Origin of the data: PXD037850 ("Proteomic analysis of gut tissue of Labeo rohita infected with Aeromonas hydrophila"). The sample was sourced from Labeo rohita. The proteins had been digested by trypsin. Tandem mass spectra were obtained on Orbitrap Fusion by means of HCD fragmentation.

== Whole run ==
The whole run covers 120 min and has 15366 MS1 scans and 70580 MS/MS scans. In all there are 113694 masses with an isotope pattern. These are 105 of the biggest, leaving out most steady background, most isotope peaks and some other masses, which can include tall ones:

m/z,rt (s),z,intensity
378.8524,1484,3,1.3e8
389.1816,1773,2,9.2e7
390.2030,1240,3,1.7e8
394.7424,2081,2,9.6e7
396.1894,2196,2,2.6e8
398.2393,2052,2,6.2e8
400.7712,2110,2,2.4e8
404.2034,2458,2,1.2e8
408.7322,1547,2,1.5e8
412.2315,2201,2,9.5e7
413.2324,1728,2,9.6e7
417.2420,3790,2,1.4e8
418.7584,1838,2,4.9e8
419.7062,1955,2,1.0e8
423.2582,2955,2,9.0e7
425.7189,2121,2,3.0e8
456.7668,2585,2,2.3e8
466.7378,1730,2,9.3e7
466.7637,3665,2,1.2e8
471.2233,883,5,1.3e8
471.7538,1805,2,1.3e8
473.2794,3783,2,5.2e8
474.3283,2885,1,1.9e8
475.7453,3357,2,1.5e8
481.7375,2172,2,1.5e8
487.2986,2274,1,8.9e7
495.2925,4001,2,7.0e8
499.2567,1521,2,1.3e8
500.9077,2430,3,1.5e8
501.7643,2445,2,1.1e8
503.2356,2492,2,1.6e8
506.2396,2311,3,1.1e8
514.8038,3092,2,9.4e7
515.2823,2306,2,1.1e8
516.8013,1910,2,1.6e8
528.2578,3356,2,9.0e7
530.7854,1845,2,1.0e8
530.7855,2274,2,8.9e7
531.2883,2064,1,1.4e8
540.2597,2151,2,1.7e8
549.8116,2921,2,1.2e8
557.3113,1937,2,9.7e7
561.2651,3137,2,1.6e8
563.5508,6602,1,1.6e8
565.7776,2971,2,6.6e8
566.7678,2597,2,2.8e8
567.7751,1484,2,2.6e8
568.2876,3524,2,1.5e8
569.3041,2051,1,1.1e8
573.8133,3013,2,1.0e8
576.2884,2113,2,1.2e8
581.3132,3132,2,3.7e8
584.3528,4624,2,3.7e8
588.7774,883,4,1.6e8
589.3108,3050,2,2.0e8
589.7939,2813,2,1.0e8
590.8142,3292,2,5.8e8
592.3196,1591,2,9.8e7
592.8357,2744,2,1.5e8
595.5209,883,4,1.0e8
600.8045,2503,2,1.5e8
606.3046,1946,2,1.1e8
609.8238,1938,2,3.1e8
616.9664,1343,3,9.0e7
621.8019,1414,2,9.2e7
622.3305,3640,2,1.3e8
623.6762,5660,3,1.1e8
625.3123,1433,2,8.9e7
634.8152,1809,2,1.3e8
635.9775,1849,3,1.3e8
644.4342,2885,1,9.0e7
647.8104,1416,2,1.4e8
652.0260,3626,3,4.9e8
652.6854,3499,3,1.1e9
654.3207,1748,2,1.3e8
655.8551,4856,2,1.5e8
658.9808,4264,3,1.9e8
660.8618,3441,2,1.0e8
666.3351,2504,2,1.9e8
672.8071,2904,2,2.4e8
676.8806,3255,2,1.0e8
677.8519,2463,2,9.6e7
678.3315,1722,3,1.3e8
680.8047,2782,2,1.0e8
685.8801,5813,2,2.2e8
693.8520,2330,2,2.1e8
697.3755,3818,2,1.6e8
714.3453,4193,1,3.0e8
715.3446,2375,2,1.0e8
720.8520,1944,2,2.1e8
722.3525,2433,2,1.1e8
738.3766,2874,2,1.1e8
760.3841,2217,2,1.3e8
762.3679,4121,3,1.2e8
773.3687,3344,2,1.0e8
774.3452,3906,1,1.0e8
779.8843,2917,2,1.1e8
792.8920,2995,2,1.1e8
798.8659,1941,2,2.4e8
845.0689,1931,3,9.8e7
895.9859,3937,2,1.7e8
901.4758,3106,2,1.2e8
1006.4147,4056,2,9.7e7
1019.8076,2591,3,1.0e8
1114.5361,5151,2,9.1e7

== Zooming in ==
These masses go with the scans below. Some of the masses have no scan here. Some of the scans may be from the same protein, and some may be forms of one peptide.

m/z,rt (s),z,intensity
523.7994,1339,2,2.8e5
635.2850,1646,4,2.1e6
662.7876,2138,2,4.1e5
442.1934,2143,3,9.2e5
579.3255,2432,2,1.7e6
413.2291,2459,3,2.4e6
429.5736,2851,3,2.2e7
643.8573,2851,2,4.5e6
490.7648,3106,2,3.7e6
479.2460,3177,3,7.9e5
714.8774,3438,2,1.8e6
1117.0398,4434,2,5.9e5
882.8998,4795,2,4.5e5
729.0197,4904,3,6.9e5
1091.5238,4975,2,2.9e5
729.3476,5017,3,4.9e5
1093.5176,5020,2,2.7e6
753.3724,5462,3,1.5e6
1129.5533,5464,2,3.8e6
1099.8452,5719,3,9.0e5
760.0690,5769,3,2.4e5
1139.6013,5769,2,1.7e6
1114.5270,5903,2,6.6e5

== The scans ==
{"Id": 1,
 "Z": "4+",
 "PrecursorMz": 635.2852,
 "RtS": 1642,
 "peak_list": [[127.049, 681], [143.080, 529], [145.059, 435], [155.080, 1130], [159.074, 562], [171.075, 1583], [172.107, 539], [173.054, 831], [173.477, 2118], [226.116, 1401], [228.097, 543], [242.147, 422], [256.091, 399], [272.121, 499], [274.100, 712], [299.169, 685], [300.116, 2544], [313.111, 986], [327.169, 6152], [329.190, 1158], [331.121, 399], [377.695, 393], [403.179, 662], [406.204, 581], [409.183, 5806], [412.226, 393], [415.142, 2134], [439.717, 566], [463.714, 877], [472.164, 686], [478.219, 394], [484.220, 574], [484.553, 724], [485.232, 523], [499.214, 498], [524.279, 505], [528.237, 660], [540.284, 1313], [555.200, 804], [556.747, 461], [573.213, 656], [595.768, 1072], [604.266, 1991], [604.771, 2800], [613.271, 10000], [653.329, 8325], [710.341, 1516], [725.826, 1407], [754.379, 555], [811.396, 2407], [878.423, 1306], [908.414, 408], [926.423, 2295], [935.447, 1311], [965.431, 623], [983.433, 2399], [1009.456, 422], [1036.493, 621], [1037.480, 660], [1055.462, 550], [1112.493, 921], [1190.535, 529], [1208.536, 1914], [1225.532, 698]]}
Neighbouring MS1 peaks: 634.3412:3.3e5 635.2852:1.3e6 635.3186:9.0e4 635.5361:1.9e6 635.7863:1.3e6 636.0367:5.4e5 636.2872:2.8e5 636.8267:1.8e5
Best match: no peptide assigned

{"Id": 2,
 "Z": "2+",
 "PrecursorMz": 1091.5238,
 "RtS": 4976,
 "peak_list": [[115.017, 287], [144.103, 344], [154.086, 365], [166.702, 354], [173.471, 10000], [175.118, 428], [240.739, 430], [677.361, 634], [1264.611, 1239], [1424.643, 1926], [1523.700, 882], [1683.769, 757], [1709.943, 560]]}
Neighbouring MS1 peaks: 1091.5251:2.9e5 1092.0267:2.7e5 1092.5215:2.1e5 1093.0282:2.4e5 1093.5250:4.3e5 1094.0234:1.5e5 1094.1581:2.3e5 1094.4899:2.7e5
Best match: GITNLC[Carbamidomethyl]VC[Carbamidomethyl]GGDGSLTGANIFR
Assignment confidence: 0.90
From: ATP-dependent 6-phosphofructokinase (ROHU_023134, A0A498N2N2)
Explained peaks: y1 (175.118), y6 (677.361), y13 (1264.611), y14 (1424.643), y15 (1523.700), y16 (1683.769)

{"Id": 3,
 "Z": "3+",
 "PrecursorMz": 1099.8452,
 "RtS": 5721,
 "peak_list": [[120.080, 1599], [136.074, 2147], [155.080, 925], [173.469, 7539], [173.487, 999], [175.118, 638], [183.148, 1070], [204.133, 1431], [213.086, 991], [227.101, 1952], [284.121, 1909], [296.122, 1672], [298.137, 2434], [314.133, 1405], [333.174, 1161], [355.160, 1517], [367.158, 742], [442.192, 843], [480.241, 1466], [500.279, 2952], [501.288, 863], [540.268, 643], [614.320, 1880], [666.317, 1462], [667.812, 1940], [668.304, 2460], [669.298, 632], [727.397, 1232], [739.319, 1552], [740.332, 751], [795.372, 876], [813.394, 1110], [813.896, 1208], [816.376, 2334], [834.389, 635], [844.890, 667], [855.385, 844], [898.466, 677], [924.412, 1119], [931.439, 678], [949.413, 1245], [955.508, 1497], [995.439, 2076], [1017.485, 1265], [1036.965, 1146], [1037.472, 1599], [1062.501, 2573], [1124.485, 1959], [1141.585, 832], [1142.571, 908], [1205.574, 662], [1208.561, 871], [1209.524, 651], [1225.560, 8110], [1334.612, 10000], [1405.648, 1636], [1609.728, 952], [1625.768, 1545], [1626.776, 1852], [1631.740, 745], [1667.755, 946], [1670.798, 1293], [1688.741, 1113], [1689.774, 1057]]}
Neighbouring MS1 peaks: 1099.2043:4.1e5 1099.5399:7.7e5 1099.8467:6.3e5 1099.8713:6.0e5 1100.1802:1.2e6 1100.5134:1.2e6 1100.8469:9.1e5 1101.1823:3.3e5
Best match: KSDLFQDDLYPDTAGPEAPLEAEEWFEGK
Assignment confidence: 0.99
From: Coronin (ROHU_036217, A0A498NGB7)
Explained peaks: immonium F (120.080), immonium Y (136.074), internal GP (155.080), y2 (204.133), internal PD (213.086), internal PE (227.101), internal GPE (284.121), internal PEA (298.137), b3-NH3 (314.133), y3 (333.174), internal AGPE (355.160), internal PDTAG (442.192), y4 (480.241), y5 (666.317), y11++ (667.812), y6 (795.372), y14++ (816.376), b7 (834.389), y15++ (844.890), y7 (924.412), b8 (949.413), y8 (995.439), y19++ (1036.965), y19++ 13C (1037.472), b9 (1062.501), y9 (1124.485), b10 (1225.560), y11 (1334.612), y12 (1405.648), b14 (1609.728), y14 (1631.740), y15 (1688.741)

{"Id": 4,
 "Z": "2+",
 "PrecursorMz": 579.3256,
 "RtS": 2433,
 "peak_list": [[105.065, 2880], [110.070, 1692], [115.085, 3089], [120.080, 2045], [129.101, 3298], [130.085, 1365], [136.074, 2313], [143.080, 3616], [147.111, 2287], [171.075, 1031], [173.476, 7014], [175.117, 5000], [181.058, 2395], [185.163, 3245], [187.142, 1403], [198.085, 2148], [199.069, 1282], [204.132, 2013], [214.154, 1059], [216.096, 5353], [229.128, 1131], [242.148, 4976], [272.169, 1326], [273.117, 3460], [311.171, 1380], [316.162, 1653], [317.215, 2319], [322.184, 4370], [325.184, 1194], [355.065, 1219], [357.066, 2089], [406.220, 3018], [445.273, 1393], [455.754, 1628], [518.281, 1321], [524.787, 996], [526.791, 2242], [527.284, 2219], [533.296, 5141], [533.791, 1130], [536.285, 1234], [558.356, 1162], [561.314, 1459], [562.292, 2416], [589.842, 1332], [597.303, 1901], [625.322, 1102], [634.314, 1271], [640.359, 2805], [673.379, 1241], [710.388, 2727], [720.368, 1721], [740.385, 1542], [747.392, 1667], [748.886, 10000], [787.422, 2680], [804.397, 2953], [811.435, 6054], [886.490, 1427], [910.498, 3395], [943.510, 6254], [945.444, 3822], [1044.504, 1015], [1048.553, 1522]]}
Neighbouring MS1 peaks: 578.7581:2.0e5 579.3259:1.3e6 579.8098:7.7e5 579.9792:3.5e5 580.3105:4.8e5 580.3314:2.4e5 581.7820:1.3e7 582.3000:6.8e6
Best match: unassigned

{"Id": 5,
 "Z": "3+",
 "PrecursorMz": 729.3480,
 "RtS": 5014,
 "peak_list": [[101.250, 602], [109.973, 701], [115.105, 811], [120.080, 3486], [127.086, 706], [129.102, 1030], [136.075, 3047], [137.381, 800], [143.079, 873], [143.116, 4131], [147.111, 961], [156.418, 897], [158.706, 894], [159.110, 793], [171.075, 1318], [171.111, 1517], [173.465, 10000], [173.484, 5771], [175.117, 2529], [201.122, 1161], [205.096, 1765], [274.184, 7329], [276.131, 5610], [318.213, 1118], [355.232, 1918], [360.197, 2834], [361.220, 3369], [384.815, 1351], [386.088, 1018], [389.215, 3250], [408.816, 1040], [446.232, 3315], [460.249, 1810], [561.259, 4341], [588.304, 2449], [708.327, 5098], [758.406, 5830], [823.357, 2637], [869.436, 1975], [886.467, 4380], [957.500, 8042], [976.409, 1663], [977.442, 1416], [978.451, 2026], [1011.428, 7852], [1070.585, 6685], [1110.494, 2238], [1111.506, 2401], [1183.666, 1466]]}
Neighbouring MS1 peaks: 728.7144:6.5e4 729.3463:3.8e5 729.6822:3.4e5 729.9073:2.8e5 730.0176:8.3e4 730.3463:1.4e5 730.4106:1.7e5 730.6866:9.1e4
Best match: GILGYTEDQVVSTDFN[Deamidated]GDVR
Assignment confidence: 0.99
From: glyceraldehyde-3-phosphate dehydrogenase (phosphorylating) (ROHU_010880, A0A498LYI7)
Explained peaks: immonium F (120.080), immonium Y (136.075), a2 (143.116), b2 (171.111), y1 (175.117), y2 (274.184), y3 (389.215), y4 (446.232), y5 (561.259), y6 (708.327), y7 (823.357), b9 (977.442), y9 (1011.428), y10 (1110.494), y10 13C (1111.506)

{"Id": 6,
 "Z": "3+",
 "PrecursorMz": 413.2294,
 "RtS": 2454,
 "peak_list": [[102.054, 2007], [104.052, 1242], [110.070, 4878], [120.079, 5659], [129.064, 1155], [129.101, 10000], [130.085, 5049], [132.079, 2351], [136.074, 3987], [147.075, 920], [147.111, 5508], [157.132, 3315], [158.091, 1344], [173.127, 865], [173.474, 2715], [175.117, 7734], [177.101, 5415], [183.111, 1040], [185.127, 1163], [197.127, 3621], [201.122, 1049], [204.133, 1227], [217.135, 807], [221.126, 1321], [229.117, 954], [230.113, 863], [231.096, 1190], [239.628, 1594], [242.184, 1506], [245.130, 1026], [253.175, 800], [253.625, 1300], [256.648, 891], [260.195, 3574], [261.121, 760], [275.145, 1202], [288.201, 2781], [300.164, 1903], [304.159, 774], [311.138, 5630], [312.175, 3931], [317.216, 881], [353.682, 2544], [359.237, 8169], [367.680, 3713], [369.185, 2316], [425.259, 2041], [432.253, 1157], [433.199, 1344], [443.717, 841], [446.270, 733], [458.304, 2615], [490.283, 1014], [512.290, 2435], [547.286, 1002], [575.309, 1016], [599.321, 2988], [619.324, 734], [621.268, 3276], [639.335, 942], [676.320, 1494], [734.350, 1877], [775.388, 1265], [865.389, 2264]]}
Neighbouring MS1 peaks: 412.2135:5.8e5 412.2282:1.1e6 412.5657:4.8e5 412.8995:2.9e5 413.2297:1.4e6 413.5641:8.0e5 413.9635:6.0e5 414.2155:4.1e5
Best match: RPDHDIMLLK
Assignment confidence: 0.99
From: Mast cell protease 8 (H4Q32_000378, A0ABQ8LJ50)
Explained peaks: immonium M (104.052), immonium H (110.070), y1-H2O (129.101), y1-NH3 (130.085), y1 (147.111), y2-H2O (242.184), b4++ (253.625), y2 (260.195), b5++ (311.138), b6++ (367.680), b3 (369.185), b7++ (433.199), b5 (621.268), b6 (734.350), b7 (865.389)

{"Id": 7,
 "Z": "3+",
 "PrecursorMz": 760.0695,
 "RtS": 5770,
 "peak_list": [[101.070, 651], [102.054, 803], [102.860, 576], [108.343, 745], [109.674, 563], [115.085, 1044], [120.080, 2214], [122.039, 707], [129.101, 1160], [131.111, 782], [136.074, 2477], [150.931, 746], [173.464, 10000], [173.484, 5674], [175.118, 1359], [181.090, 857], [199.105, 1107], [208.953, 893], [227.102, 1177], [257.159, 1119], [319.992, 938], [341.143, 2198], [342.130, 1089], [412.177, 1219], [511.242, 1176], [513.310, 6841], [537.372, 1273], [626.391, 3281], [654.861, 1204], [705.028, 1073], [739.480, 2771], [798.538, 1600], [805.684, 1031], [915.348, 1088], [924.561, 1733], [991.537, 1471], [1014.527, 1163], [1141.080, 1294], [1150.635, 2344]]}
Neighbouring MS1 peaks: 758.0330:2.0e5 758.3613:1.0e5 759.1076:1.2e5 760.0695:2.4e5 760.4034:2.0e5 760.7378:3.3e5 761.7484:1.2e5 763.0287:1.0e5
Best match: QLESALEEIDPENALLPAGLR
Assignment confidence: 0.90
From: Tropomodulin-2-like protein (ROHU_022553, A0A498N4C6)
Explained peaks: a1 (101.070), immonium E (102.054), y1 (175.118), y5++ (257.159), internal PEN (341.143), internal DPE (342.130), internal PENA (412.177), b5-H2O (511.242), y5 (513.310), y6 (626.391), y7 (739.480), y9 (924.561), y11 (1150.635)

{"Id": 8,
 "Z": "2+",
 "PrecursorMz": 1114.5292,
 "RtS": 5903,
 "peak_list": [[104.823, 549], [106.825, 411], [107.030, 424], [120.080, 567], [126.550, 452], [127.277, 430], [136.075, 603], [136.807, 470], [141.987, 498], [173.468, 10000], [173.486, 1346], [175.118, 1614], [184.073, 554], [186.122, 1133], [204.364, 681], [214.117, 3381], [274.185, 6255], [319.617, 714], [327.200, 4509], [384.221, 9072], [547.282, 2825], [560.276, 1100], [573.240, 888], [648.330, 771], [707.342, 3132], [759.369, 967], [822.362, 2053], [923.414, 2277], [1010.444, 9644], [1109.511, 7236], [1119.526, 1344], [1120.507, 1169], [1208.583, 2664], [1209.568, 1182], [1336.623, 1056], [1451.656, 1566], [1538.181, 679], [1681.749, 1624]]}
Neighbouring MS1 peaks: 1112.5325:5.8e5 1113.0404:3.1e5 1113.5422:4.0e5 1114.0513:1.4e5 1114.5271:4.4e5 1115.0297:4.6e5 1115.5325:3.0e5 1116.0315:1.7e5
Best match: [Carbamyl]-GILGYTEDQVVSTDFNGDVR
Assignment confidence: 0.90
From: glyceraldehyde-3-phosphate dehydrogenase (phosphorylating) (ROHU_010880, A0A498LYI7)
Explained peaks: immonium F (120.080), immonium Y (136.075), y1 (175.118), a2 (186.122), b2 (214.117), y2 (274.185), b3 (327.200), b4 (384.221), b5 (547.282), y5 (560.276), b6 (648.330), y6 (707.342), b7-H2O (759.369), y7 (822.362), y8 (923.414), y9 (1010.444), y10 (1109.511), b10 (1119.526), y11 (1208.583), y12 (1336.623), y13 (1451.656), y15 (1681.749)

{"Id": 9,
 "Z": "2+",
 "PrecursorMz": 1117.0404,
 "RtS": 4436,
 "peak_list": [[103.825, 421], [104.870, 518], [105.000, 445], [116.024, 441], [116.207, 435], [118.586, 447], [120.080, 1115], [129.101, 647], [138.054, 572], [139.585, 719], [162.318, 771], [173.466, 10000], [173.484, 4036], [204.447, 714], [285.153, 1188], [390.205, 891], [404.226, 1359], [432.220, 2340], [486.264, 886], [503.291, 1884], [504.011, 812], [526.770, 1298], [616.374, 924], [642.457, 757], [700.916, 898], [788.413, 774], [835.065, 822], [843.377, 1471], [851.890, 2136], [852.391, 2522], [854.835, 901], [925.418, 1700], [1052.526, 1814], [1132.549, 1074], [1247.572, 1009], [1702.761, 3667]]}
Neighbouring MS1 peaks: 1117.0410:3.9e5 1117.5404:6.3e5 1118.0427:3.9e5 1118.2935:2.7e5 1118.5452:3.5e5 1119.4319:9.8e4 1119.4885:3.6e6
Best match: VGVGAFPTEQDNETGDLLQSR
Assignment confidence: 0.90
From: Adenylosuccinate synthetase (ROHU_012219, A0A498LF65)
Explained peaks: immonium F (120.080), a2 (129.101), internal GVGA (285.153), y3 (390.205), y4-NH3 (486.264), y4 (503.291), y5 (616.374), y7 (788.413), y15-NH3++ (843.377), y15++ (851.890), y15++ 13C (852.391), y16++ (925.418), y10 (1132.549), y11 (1247.572), y15 (1702.761)

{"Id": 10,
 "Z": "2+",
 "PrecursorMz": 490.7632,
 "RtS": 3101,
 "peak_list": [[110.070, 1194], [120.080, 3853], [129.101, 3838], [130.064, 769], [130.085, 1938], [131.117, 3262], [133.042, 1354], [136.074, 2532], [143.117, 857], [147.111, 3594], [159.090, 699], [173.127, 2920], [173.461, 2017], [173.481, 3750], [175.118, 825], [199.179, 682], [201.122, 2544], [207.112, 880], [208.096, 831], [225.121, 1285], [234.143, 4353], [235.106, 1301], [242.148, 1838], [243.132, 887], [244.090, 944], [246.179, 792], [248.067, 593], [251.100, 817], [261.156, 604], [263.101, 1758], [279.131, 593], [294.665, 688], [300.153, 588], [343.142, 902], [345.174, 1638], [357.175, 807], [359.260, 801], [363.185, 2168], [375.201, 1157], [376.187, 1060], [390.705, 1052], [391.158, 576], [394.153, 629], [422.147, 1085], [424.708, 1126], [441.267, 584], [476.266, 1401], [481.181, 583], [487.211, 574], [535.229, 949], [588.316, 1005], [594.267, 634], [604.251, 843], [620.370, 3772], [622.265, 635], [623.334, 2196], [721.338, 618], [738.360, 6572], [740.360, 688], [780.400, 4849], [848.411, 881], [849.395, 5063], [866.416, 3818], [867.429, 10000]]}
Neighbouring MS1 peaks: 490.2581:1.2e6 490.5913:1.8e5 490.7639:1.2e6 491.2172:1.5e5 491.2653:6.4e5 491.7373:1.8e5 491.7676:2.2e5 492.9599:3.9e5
Best match: IQDFLESK picked at isotope +1
Assignment confidence: 0.90
From: PRA1 family protein (H4Q32_016158, A0ABQ8LHA5)
Explained peaks: immonium F (120.080), y1-H2O (129.101), y1-NH3 (130.085), y1 (147.111), b2-NH3 (225.121), y2 (234.143), b2 (242.148), y3-H2O (345.174), b3 (357.175), y3 (363.185), internal QDF (391.158), y7-H2O++ (424.708), y4 (476.266), b4-NH3 (487.211), y5 (623.334), y6-NH3 (721.338), y6 (738.360), y7-H2O (848.411), y7-NH3 (849.395), y7 (866.416)
Probably co-isolated: ISC[Carbamidomethyl]GGFLVK (2+), giving b2 (201.122), y2 (246.179), y3 (359.260), y6 (620.370), y7 (780.400), y8 (867.429)

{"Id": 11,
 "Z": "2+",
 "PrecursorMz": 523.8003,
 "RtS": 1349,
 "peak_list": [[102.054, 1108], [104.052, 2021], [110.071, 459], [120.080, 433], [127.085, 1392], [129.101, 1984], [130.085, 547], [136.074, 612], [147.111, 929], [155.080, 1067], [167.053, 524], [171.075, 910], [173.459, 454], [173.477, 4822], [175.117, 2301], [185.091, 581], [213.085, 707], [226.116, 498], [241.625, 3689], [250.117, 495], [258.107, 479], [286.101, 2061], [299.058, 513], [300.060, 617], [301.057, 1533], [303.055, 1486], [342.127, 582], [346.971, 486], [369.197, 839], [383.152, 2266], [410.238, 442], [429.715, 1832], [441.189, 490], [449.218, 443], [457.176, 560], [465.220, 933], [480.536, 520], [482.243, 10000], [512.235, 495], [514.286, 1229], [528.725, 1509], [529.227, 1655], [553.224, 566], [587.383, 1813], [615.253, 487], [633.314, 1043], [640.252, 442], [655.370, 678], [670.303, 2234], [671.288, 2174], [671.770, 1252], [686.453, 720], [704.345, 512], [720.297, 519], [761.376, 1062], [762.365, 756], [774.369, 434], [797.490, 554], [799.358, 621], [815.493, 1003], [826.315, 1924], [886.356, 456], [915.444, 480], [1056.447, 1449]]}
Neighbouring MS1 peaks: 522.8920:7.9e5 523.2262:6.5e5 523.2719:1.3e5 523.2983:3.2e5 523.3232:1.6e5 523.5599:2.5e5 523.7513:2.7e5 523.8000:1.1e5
Best match: no peptide assigned

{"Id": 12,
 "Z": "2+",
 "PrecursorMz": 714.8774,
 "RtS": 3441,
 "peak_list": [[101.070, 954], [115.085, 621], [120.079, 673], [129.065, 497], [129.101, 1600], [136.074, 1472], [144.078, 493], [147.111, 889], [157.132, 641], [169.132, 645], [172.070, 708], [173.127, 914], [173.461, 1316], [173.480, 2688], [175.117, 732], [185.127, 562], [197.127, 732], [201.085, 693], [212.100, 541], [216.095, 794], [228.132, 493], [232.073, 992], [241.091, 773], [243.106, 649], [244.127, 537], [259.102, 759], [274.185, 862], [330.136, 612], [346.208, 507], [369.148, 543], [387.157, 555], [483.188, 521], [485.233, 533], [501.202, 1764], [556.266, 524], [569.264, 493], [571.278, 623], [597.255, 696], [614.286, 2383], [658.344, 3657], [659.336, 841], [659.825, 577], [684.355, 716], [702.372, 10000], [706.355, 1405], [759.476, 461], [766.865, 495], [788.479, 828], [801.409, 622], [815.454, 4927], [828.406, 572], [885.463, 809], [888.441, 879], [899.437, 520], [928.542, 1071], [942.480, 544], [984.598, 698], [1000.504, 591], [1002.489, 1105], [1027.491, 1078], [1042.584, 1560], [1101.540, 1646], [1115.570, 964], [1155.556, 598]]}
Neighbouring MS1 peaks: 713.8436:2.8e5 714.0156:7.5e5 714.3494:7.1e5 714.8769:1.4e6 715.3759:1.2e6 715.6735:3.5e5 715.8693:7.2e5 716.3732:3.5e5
Best match: [Carbamyl]-GASQNIIPASTGAAK
Assignment confidence: 0.80
From: glyceraldehyde-3-phosphate dehydrogenase (phosphorylating) (ROHU_010880, A0A498LYI7), if the peptide is right
Explained peaks: immonium Q (101.070), internal GA (129.065), y1-H2O (129.101), a2 (144.078), y1 (147.111), b2 (172.070), internal SQ (216.095), internal NI (228.132), b3-H2O (241.091), internal QN (243.106), b3 (259.102), y4 (346.208), b4-H2O (369.148), b4 (387.157), b5-H2O (483.188), internal PASTGA (485.233), b5 (501.202), b6-NH3 (597.255), b6 (614.286), y8-H2O (684.355), y8 (702.372), p-NH3++ (706.355), y9 (815.454), y10 (928.542), y11 (1042.584)

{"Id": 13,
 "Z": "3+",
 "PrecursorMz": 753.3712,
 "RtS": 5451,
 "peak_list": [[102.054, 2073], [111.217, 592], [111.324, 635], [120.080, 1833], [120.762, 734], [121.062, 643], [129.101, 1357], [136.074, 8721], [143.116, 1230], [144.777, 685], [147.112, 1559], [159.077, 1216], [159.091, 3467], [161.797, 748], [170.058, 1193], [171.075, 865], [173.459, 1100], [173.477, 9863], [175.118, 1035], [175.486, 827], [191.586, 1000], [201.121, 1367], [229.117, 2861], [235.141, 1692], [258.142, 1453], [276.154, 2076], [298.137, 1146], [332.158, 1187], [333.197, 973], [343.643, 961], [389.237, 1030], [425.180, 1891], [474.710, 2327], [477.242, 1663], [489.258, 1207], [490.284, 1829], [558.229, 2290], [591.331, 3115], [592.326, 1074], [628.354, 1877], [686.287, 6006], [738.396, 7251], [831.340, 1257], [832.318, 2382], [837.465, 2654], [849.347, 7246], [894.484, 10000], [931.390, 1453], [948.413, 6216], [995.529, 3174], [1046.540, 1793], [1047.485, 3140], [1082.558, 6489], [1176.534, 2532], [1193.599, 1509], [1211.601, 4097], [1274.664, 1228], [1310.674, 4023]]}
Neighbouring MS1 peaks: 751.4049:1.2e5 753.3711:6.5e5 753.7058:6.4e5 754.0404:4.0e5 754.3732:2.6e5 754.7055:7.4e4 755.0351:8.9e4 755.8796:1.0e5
Best match: WGDAGAQYVVESTGVFTTIEK
Assignment confidence: 0.99
From: glyceraldehyde-3-phosphate dehydrogenase (phosphorylating) (ROHU_010880, A0A498LYI7)
Explained peaks: immonium E (102.054), immonium F (120.080), y1-H2O (129.101), immonium Y (136.074), y1 (147.112), internal TG (159.077), immonium W (159.091), internal VE-CO (201.121), internal VE (229.117), y2-H2O (258.142), y2 (276.154), y3 (389.237), y9-H2O++ (489.258), y4 (490.284), b6 (558.229), y5 (591.331), b7 (686.287), y6 (738.396), b8-H2O (831.340), b8-NH3 (832.318), y7 (837.465), b8 (849.347), y8 (894.484), b9-NH3 (931.390), b9 (948.413), y9 (995.529), b10 (1047.485), y10 (1082.558), b11 (1176.534), y11-H2O (1193.599), y11 (1211.601), y12 (1310.674)

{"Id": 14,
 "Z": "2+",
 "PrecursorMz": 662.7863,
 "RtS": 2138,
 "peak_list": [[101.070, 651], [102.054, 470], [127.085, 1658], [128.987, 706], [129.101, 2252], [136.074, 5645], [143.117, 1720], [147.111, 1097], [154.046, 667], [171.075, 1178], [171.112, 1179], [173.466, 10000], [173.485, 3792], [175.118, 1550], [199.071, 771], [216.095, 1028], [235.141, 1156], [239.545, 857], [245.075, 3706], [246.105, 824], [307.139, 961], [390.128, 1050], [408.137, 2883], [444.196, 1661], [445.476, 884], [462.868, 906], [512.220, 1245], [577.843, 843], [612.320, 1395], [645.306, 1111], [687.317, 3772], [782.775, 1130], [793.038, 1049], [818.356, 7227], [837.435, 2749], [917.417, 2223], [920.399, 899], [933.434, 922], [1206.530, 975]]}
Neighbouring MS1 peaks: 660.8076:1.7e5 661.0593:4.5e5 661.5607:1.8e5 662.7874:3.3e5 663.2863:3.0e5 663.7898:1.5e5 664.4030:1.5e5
Best match: EDYVMTAAHC[Carbamidomethyl]K
Assignment confidence: 0.99
From: Mast cell protease 8 (H4Q32_000378, A0ABQ8LJ50)
Explained peaks: a1 (102.054), y1-H2O (129.101), immonium Y (136.074), y1 (147.111), b2 (245.075), y2 (307.139), b3-H2O (390.128), b3 (408.137), y3 (444.196), y6 (687.317), y7 (818.356), y8 (917.417)

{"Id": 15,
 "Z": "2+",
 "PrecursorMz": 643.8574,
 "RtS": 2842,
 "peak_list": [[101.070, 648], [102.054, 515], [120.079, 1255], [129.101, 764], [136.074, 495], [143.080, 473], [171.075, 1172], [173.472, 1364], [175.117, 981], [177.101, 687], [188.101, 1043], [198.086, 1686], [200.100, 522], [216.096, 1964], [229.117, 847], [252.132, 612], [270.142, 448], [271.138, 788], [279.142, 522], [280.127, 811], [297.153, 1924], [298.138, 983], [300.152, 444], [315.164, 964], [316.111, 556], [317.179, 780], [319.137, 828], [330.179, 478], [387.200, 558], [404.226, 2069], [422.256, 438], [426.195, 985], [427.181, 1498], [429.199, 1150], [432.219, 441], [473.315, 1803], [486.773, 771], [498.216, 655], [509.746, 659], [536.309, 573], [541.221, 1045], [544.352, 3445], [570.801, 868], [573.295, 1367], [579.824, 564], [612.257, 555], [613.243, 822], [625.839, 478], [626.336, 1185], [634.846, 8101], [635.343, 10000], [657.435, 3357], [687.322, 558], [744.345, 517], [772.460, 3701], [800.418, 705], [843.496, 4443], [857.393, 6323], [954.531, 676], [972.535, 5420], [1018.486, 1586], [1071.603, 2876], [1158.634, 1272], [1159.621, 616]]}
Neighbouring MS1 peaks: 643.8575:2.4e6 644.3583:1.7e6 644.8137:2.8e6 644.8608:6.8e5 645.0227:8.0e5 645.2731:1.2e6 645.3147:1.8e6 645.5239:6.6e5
Best match: no confident match

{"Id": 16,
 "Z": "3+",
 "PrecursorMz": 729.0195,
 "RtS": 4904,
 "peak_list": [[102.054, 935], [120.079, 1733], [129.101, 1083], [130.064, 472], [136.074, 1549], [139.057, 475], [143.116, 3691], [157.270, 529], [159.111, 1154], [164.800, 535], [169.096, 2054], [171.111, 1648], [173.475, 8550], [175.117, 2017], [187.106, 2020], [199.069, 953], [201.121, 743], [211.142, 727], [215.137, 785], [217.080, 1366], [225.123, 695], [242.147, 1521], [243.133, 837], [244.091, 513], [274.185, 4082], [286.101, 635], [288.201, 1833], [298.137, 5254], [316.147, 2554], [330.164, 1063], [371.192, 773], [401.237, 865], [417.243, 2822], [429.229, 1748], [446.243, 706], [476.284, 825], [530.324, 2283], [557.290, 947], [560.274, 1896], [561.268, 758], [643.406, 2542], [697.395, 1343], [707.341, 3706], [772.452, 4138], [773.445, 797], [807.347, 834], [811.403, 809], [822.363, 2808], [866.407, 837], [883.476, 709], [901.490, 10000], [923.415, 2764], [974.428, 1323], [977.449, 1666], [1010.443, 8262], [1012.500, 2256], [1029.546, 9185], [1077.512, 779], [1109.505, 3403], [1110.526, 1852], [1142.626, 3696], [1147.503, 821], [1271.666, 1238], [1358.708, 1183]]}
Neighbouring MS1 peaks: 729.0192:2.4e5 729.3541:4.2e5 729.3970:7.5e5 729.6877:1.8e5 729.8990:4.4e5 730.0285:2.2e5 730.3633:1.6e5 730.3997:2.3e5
Compared with scan 5, this peptide measures about 0.99 Da lighter. The peaks in common include that scan's b2, b9, y1 and y2. Shifted by that mass: scan 5's y5 to 560.274, y6 to 707.341, y7 to 822.363, y9 to 1010.443, y10 to 1109.505.
Best match: GILGYTEDQVVSTDFNGDVR
Assignment confidence: 0.99
From: glyceraldehyde-3-phosphate dehydrogenase (phosphorylating) (ROHU_010880, A0A498LYI7)
Explained peaks: immonium E (102.054), immonium F (120.079), immonium Y (136.074), a2 (143.116), b2 (171.111), y1 (175.117), y2 (274.185), y5 (560.274), y6 (707.341), y7 (822.363), y8 (923.415), b9 (977.449), y9 (1010.443), y10 (1109.505)
Probably co-isolated: VSELQEELLELR (2+), giving b2 (187.106), y2 (288.201), b3 (316.147), y3 (417.243), b4 (429.229), y4 (530.324), b5 (557.290), y5 (643.406), y6 (772.452), y7 (901.490), y8 (1029.546), y9 (1142.626), y10 (1271.666), y11 (1358.708)

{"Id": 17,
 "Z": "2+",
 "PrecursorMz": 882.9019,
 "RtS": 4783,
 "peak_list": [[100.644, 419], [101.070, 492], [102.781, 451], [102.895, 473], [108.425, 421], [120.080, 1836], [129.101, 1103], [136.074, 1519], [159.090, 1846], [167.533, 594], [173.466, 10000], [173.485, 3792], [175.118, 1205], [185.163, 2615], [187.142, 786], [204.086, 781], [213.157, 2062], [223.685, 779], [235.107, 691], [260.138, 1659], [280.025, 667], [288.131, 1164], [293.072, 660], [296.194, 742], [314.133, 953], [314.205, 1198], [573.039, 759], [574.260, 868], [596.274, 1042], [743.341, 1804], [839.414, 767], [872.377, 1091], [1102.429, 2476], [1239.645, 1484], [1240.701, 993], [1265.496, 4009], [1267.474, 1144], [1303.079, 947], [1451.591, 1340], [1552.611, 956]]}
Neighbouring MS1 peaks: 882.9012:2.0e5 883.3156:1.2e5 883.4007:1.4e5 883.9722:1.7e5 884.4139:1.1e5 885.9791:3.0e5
Best match: LVTWYDN[Deamidated]EFGYSNR
Assignment confidence: 0.95
From: glyceraldehyde-3-phosphate dehydrogenase (phosphorylating) (ROHU_010880, A0A498LYI7)
Explained peaks: immonium F (120.080), immonium Y (136.074), immonium W (159.090), y1 (175.118), a2 (185.163), b2 (213.157), internal TW-CO (260.138), internal TW (288.131), b3-H2O (296.194), b3 (314.205), y5 (596.274), y6 (743.341), y7 (872.377), y9 (1102.429), y10 (1265.496), y11 (1451.591), y12 (1552.611)

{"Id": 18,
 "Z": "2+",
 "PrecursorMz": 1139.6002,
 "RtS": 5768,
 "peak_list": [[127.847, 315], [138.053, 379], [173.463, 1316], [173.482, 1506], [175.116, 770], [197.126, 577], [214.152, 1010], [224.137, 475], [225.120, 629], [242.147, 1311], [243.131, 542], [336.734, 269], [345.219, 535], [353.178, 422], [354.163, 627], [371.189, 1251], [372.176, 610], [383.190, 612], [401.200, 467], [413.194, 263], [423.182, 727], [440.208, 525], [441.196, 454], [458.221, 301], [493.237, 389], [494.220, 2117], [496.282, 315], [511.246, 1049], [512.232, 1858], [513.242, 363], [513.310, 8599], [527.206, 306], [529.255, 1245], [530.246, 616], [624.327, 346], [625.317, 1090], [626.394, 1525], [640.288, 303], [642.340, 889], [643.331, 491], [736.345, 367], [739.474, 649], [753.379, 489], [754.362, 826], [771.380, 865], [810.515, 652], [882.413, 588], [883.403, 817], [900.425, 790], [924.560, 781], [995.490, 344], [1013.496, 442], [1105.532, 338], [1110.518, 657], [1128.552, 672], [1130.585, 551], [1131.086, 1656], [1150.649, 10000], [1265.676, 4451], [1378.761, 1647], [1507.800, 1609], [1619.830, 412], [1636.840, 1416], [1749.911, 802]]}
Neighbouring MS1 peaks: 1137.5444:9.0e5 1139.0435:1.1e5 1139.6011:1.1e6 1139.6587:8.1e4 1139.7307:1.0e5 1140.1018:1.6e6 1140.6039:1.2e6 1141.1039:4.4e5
The same neutral mass as scan 7, at another charge and at about the same time. Shared peaks include scan 7's y1, y5, y6, y7, y9 and y11.
Best match: QLESALEEIDPENALLPAGLR
Assignment confidence: 0.99
From: Tropomodulin-2-like protein (ROHU_022553, A0A498N4C6)
Explained peaks: y1 (175.116), a2 (214.152), b2-H2O (224.137), b2-NH3 (225.120), b2 (242.147), internal LE (243.131), y3 (345.219), b3-H2O (353.178), b3-NH3 (354.163), b3 (371.189), internal LEE (372.176), internal LESA (401.200), b4-H2O (440.208), b4-NH3 (441.196), b4 (458.221), y5-NH3 (496.282), b5-H2O (511.246), b5-NH3 (512.232), y5 (513.310), b5 (529.255), b6-H2O (624.327), b6-NH3 (625.317), y6 (626.394), b6 (642.340), y7 (739.474), b7-H2O (753.379), b7-NH3 (754.362), b7 (771.380), y8 (810.515), b8-H2O (882.413), b8-NH3 (883.403), b8 (900.425), y9 (924.560), b9-H2O (995.490), b9 (1013.496), b10-H2O (1110.518), p-H2O++ (1130.585), p-NH3++ (1131.086), y11 (1150.649), y12 (1265.676), y13 (1378.761), y14 (1507.800), y15-NH3 (1619.830), y15 (1636.840), y16 (1749.911)

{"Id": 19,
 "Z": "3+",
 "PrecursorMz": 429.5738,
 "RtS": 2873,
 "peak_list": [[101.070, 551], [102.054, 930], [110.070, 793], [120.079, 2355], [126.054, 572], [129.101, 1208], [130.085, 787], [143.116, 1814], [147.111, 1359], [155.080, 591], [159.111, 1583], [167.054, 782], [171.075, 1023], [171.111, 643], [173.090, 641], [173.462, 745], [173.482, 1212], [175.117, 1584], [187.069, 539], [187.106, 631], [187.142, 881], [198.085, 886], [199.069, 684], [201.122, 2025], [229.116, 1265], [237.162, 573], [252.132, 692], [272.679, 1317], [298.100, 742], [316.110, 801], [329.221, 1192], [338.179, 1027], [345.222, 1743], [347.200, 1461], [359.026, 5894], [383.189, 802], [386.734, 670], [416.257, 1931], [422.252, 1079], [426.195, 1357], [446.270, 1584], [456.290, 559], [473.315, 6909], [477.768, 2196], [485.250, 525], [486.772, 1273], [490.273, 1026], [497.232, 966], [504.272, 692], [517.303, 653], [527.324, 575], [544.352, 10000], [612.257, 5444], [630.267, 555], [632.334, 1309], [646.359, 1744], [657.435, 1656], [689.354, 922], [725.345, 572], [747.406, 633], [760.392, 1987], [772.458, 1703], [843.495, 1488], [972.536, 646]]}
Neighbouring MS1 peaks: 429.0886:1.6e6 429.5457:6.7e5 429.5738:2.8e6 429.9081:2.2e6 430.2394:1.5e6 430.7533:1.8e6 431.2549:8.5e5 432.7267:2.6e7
Best match: unidentified

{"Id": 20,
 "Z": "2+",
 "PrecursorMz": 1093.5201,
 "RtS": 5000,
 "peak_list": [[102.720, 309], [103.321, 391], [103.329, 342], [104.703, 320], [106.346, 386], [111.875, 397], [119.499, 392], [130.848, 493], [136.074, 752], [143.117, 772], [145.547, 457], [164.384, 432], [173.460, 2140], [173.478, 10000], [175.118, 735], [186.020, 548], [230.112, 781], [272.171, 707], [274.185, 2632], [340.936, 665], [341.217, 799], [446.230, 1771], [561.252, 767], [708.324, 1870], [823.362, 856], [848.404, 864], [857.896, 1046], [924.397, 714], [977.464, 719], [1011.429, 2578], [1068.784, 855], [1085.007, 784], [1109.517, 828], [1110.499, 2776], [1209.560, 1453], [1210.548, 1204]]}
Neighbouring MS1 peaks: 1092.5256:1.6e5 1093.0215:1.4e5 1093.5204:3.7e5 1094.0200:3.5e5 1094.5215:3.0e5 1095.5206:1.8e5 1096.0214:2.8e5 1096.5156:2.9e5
Same neutral mass as scan 5, at another charge and at about the same time. Recurring here: scan 5's y1, y2, y4, y5, y6, y7, y9 and y10.
Best match: GILGYTEDQVVSTDFN[Deamidated]GDVR
Assignment confidence: 0.99
From: glyceraldehyde-3-phosphate dehydrogenase (phosphorylating) (ROHU_010880, A0A498LYI7)
Explained peaks: immonium Y (136.074), a2 (143.117), y1 (175.118), y2 (274.185), b4 (341.217), y4 (446.230), y5 (561.252), y6 (708.324), y7 (823.362), y8 (924.397), b9 (977.464), y9 (1011.429), p-NH3++ (1085.007), y10 (1110.499), y11 (1209.560)

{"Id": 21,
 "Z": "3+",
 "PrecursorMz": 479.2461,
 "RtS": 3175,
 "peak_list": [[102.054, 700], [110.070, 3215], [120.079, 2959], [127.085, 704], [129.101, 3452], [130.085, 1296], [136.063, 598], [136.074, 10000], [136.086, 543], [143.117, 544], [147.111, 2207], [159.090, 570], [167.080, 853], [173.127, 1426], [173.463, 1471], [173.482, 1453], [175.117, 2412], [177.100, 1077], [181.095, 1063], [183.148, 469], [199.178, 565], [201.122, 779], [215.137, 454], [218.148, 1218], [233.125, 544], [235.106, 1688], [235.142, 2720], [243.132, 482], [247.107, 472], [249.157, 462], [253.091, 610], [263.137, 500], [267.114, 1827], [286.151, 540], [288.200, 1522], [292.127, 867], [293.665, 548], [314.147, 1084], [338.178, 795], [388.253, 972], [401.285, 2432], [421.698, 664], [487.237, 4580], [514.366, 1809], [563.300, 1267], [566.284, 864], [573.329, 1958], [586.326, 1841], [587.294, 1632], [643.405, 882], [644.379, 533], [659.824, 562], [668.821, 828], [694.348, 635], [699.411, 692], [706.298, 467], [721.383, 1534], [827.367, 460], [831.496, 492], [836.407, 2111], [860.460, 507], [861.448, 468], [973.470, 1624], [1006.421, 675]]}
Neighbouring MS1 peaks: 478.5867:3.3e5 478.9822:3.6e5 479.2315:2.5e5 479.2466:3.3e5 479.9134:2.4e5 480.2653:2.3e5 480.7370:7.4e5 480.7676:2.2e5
Best match: VYTVHDGFEGLAK
Assignment confidence: 0.99
From: ATP-dependent 6-phosphofructokinase (ROHU_023134, A0A498N2N2)
Explained peaks: immonium E (102.054), immonium H (110.070), immonium F (120.079), y1-H2O (129.101), y1-NH3 (130.085), immonium Y (136.074), y1 (147.111), y2-NH3 (201.122), y2 (218.148), a2 (235.142), internal HD (253.091), b2 (263.137), internal TVH (338.178), y4 (388.253), y9++ (487.237), y11++ (587.294), y12-H2O++ (659.824), y12++ (668.821), y7 (721.383), y8 (836.407), y9 (973.470)

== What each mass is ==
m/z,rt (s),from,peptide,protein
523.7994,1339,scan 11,not assigned,-
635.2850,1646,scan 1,not assigned,-
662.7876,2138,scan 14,EDYVMTAAHC[Carbamidomethyl]K,Mast cell protease 8 (A0ABQ8LJ50)
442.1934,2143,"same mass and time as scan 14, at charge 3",EDYVMTAAHC[Carbamidomethyl]K,Mast cell protease 8 (A0ABQ8LJ50)
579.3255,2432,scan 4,not assigned,-
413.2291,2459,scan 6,RPDHDIMLLK,Mast cell protease 8 (A0ABQ8LJ50)
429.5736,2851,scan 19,not assigned,-
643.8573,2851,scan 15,not assigned,-
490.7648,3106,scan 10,IQDFLESK picked at isotope +1,PRA1 family protein (A0ABQ8LHA5)
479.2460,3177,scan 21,VYTVHDGFEGLAK,ATP-dependent 6-phosphofructokinase (A0A498N2N2)
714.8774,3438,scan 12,[Carbamyl]-GASQNIIPASTGAAK (uncertain),"glyceraldehyde-3-phosphate dehydrogenase (phosphorylating) (A0A498LYI7), if the peptide is right"
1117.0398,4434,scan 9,VGVGAFPTEQDNETGDLLQSR,Adenylosuccinate synthetase (A0A498LF65)
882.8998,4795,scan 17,LVTWYDN[Deamidated]EFGYSNR,glyceraldehyde-3-phosphate dehydrogenase (phosphorylating) (A0A498LYI7)
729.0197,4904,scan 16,GILGYTEDQVVSTDFNGDVR,glyceraldehyde-3-phosphate dehydrogenase (phosphorylating) (A0A498LYI7)
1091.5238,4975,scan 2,GITNLC[Carbamidomethyl]VC[Carbamidomethyl]GGDGSLTGANIFR,ATP-dependent 6-phosphofructokinase (A0A498N2N2)
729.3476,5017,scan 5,GILGYTEDQVVSTDFN[Deamidated]GDVR,glyceraldehyde-3-phosphate dehydrogenase (phosphorylating) (A0A498LYI7)
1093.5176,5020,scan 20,GILGYTEDQVVSTDFN[Deamidated]GDVR,glyceraldehyde-3-phosphate dehydrogenase (phosphorylating) (A0A498LYI7)
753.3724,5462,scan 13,WGDAGAQYVVESTGVFTTIEK,glyceraldehyde-3-phosphate dehydrogenase (phosphorylating) (A0A498LYI7)
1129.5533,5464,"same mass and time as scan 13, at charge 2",WGDAGAQYVVESTGVFTTIEK,glyceraldehyde-3-phosphate dehydrogenase (phosphorylating) (A0A498LYI7)
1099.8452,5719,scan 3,KSDLFQDDLYPDTAGPEAPLEAEEWFEGK,Coronin (A0A498NGB7)
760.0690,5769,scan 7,QLESALEEIDPENALLPAGLR,Tropomodulin-2-like protein (A0A498N4C6)
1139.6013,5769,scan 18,QLESALEEIDPENALLPAGLR,Tropomodulin-2-like protein (A0A498N4C6)
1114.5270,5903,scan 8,[Carbamyl]-GILGYTEDQVVSTDFNGDVR,glyceraldehyde-3-phosphate dehydrogenase (phosphorylating) (A0A498LYI7)

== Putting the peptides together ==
- Scans 2 and 21: 2 peptides of ATP-dependent 6-phosphofructokinase (ROHU_023134, A0A498N2N2). These scans cover residues 108-128 and 427-439 of its 761 residues.
- Scans 5, 8, 13, 16, 17 and 20: 3 peptides of glyceraldehyde-3-phosphate dehydrogenase (phosphorylating) (ROHU_010880, A0A498LYI7). These scans cover residues 256-276, 441-460 and 479-492 of its 504 residues. Scan 12 may belong here too.
- Scans 6 and 14: 2 peptides of Mast cell protease 8 (H4Q32_000378, A0ABQ8LJ50). These scans cover residues 70-80 and 114-123 of its 1897 residues.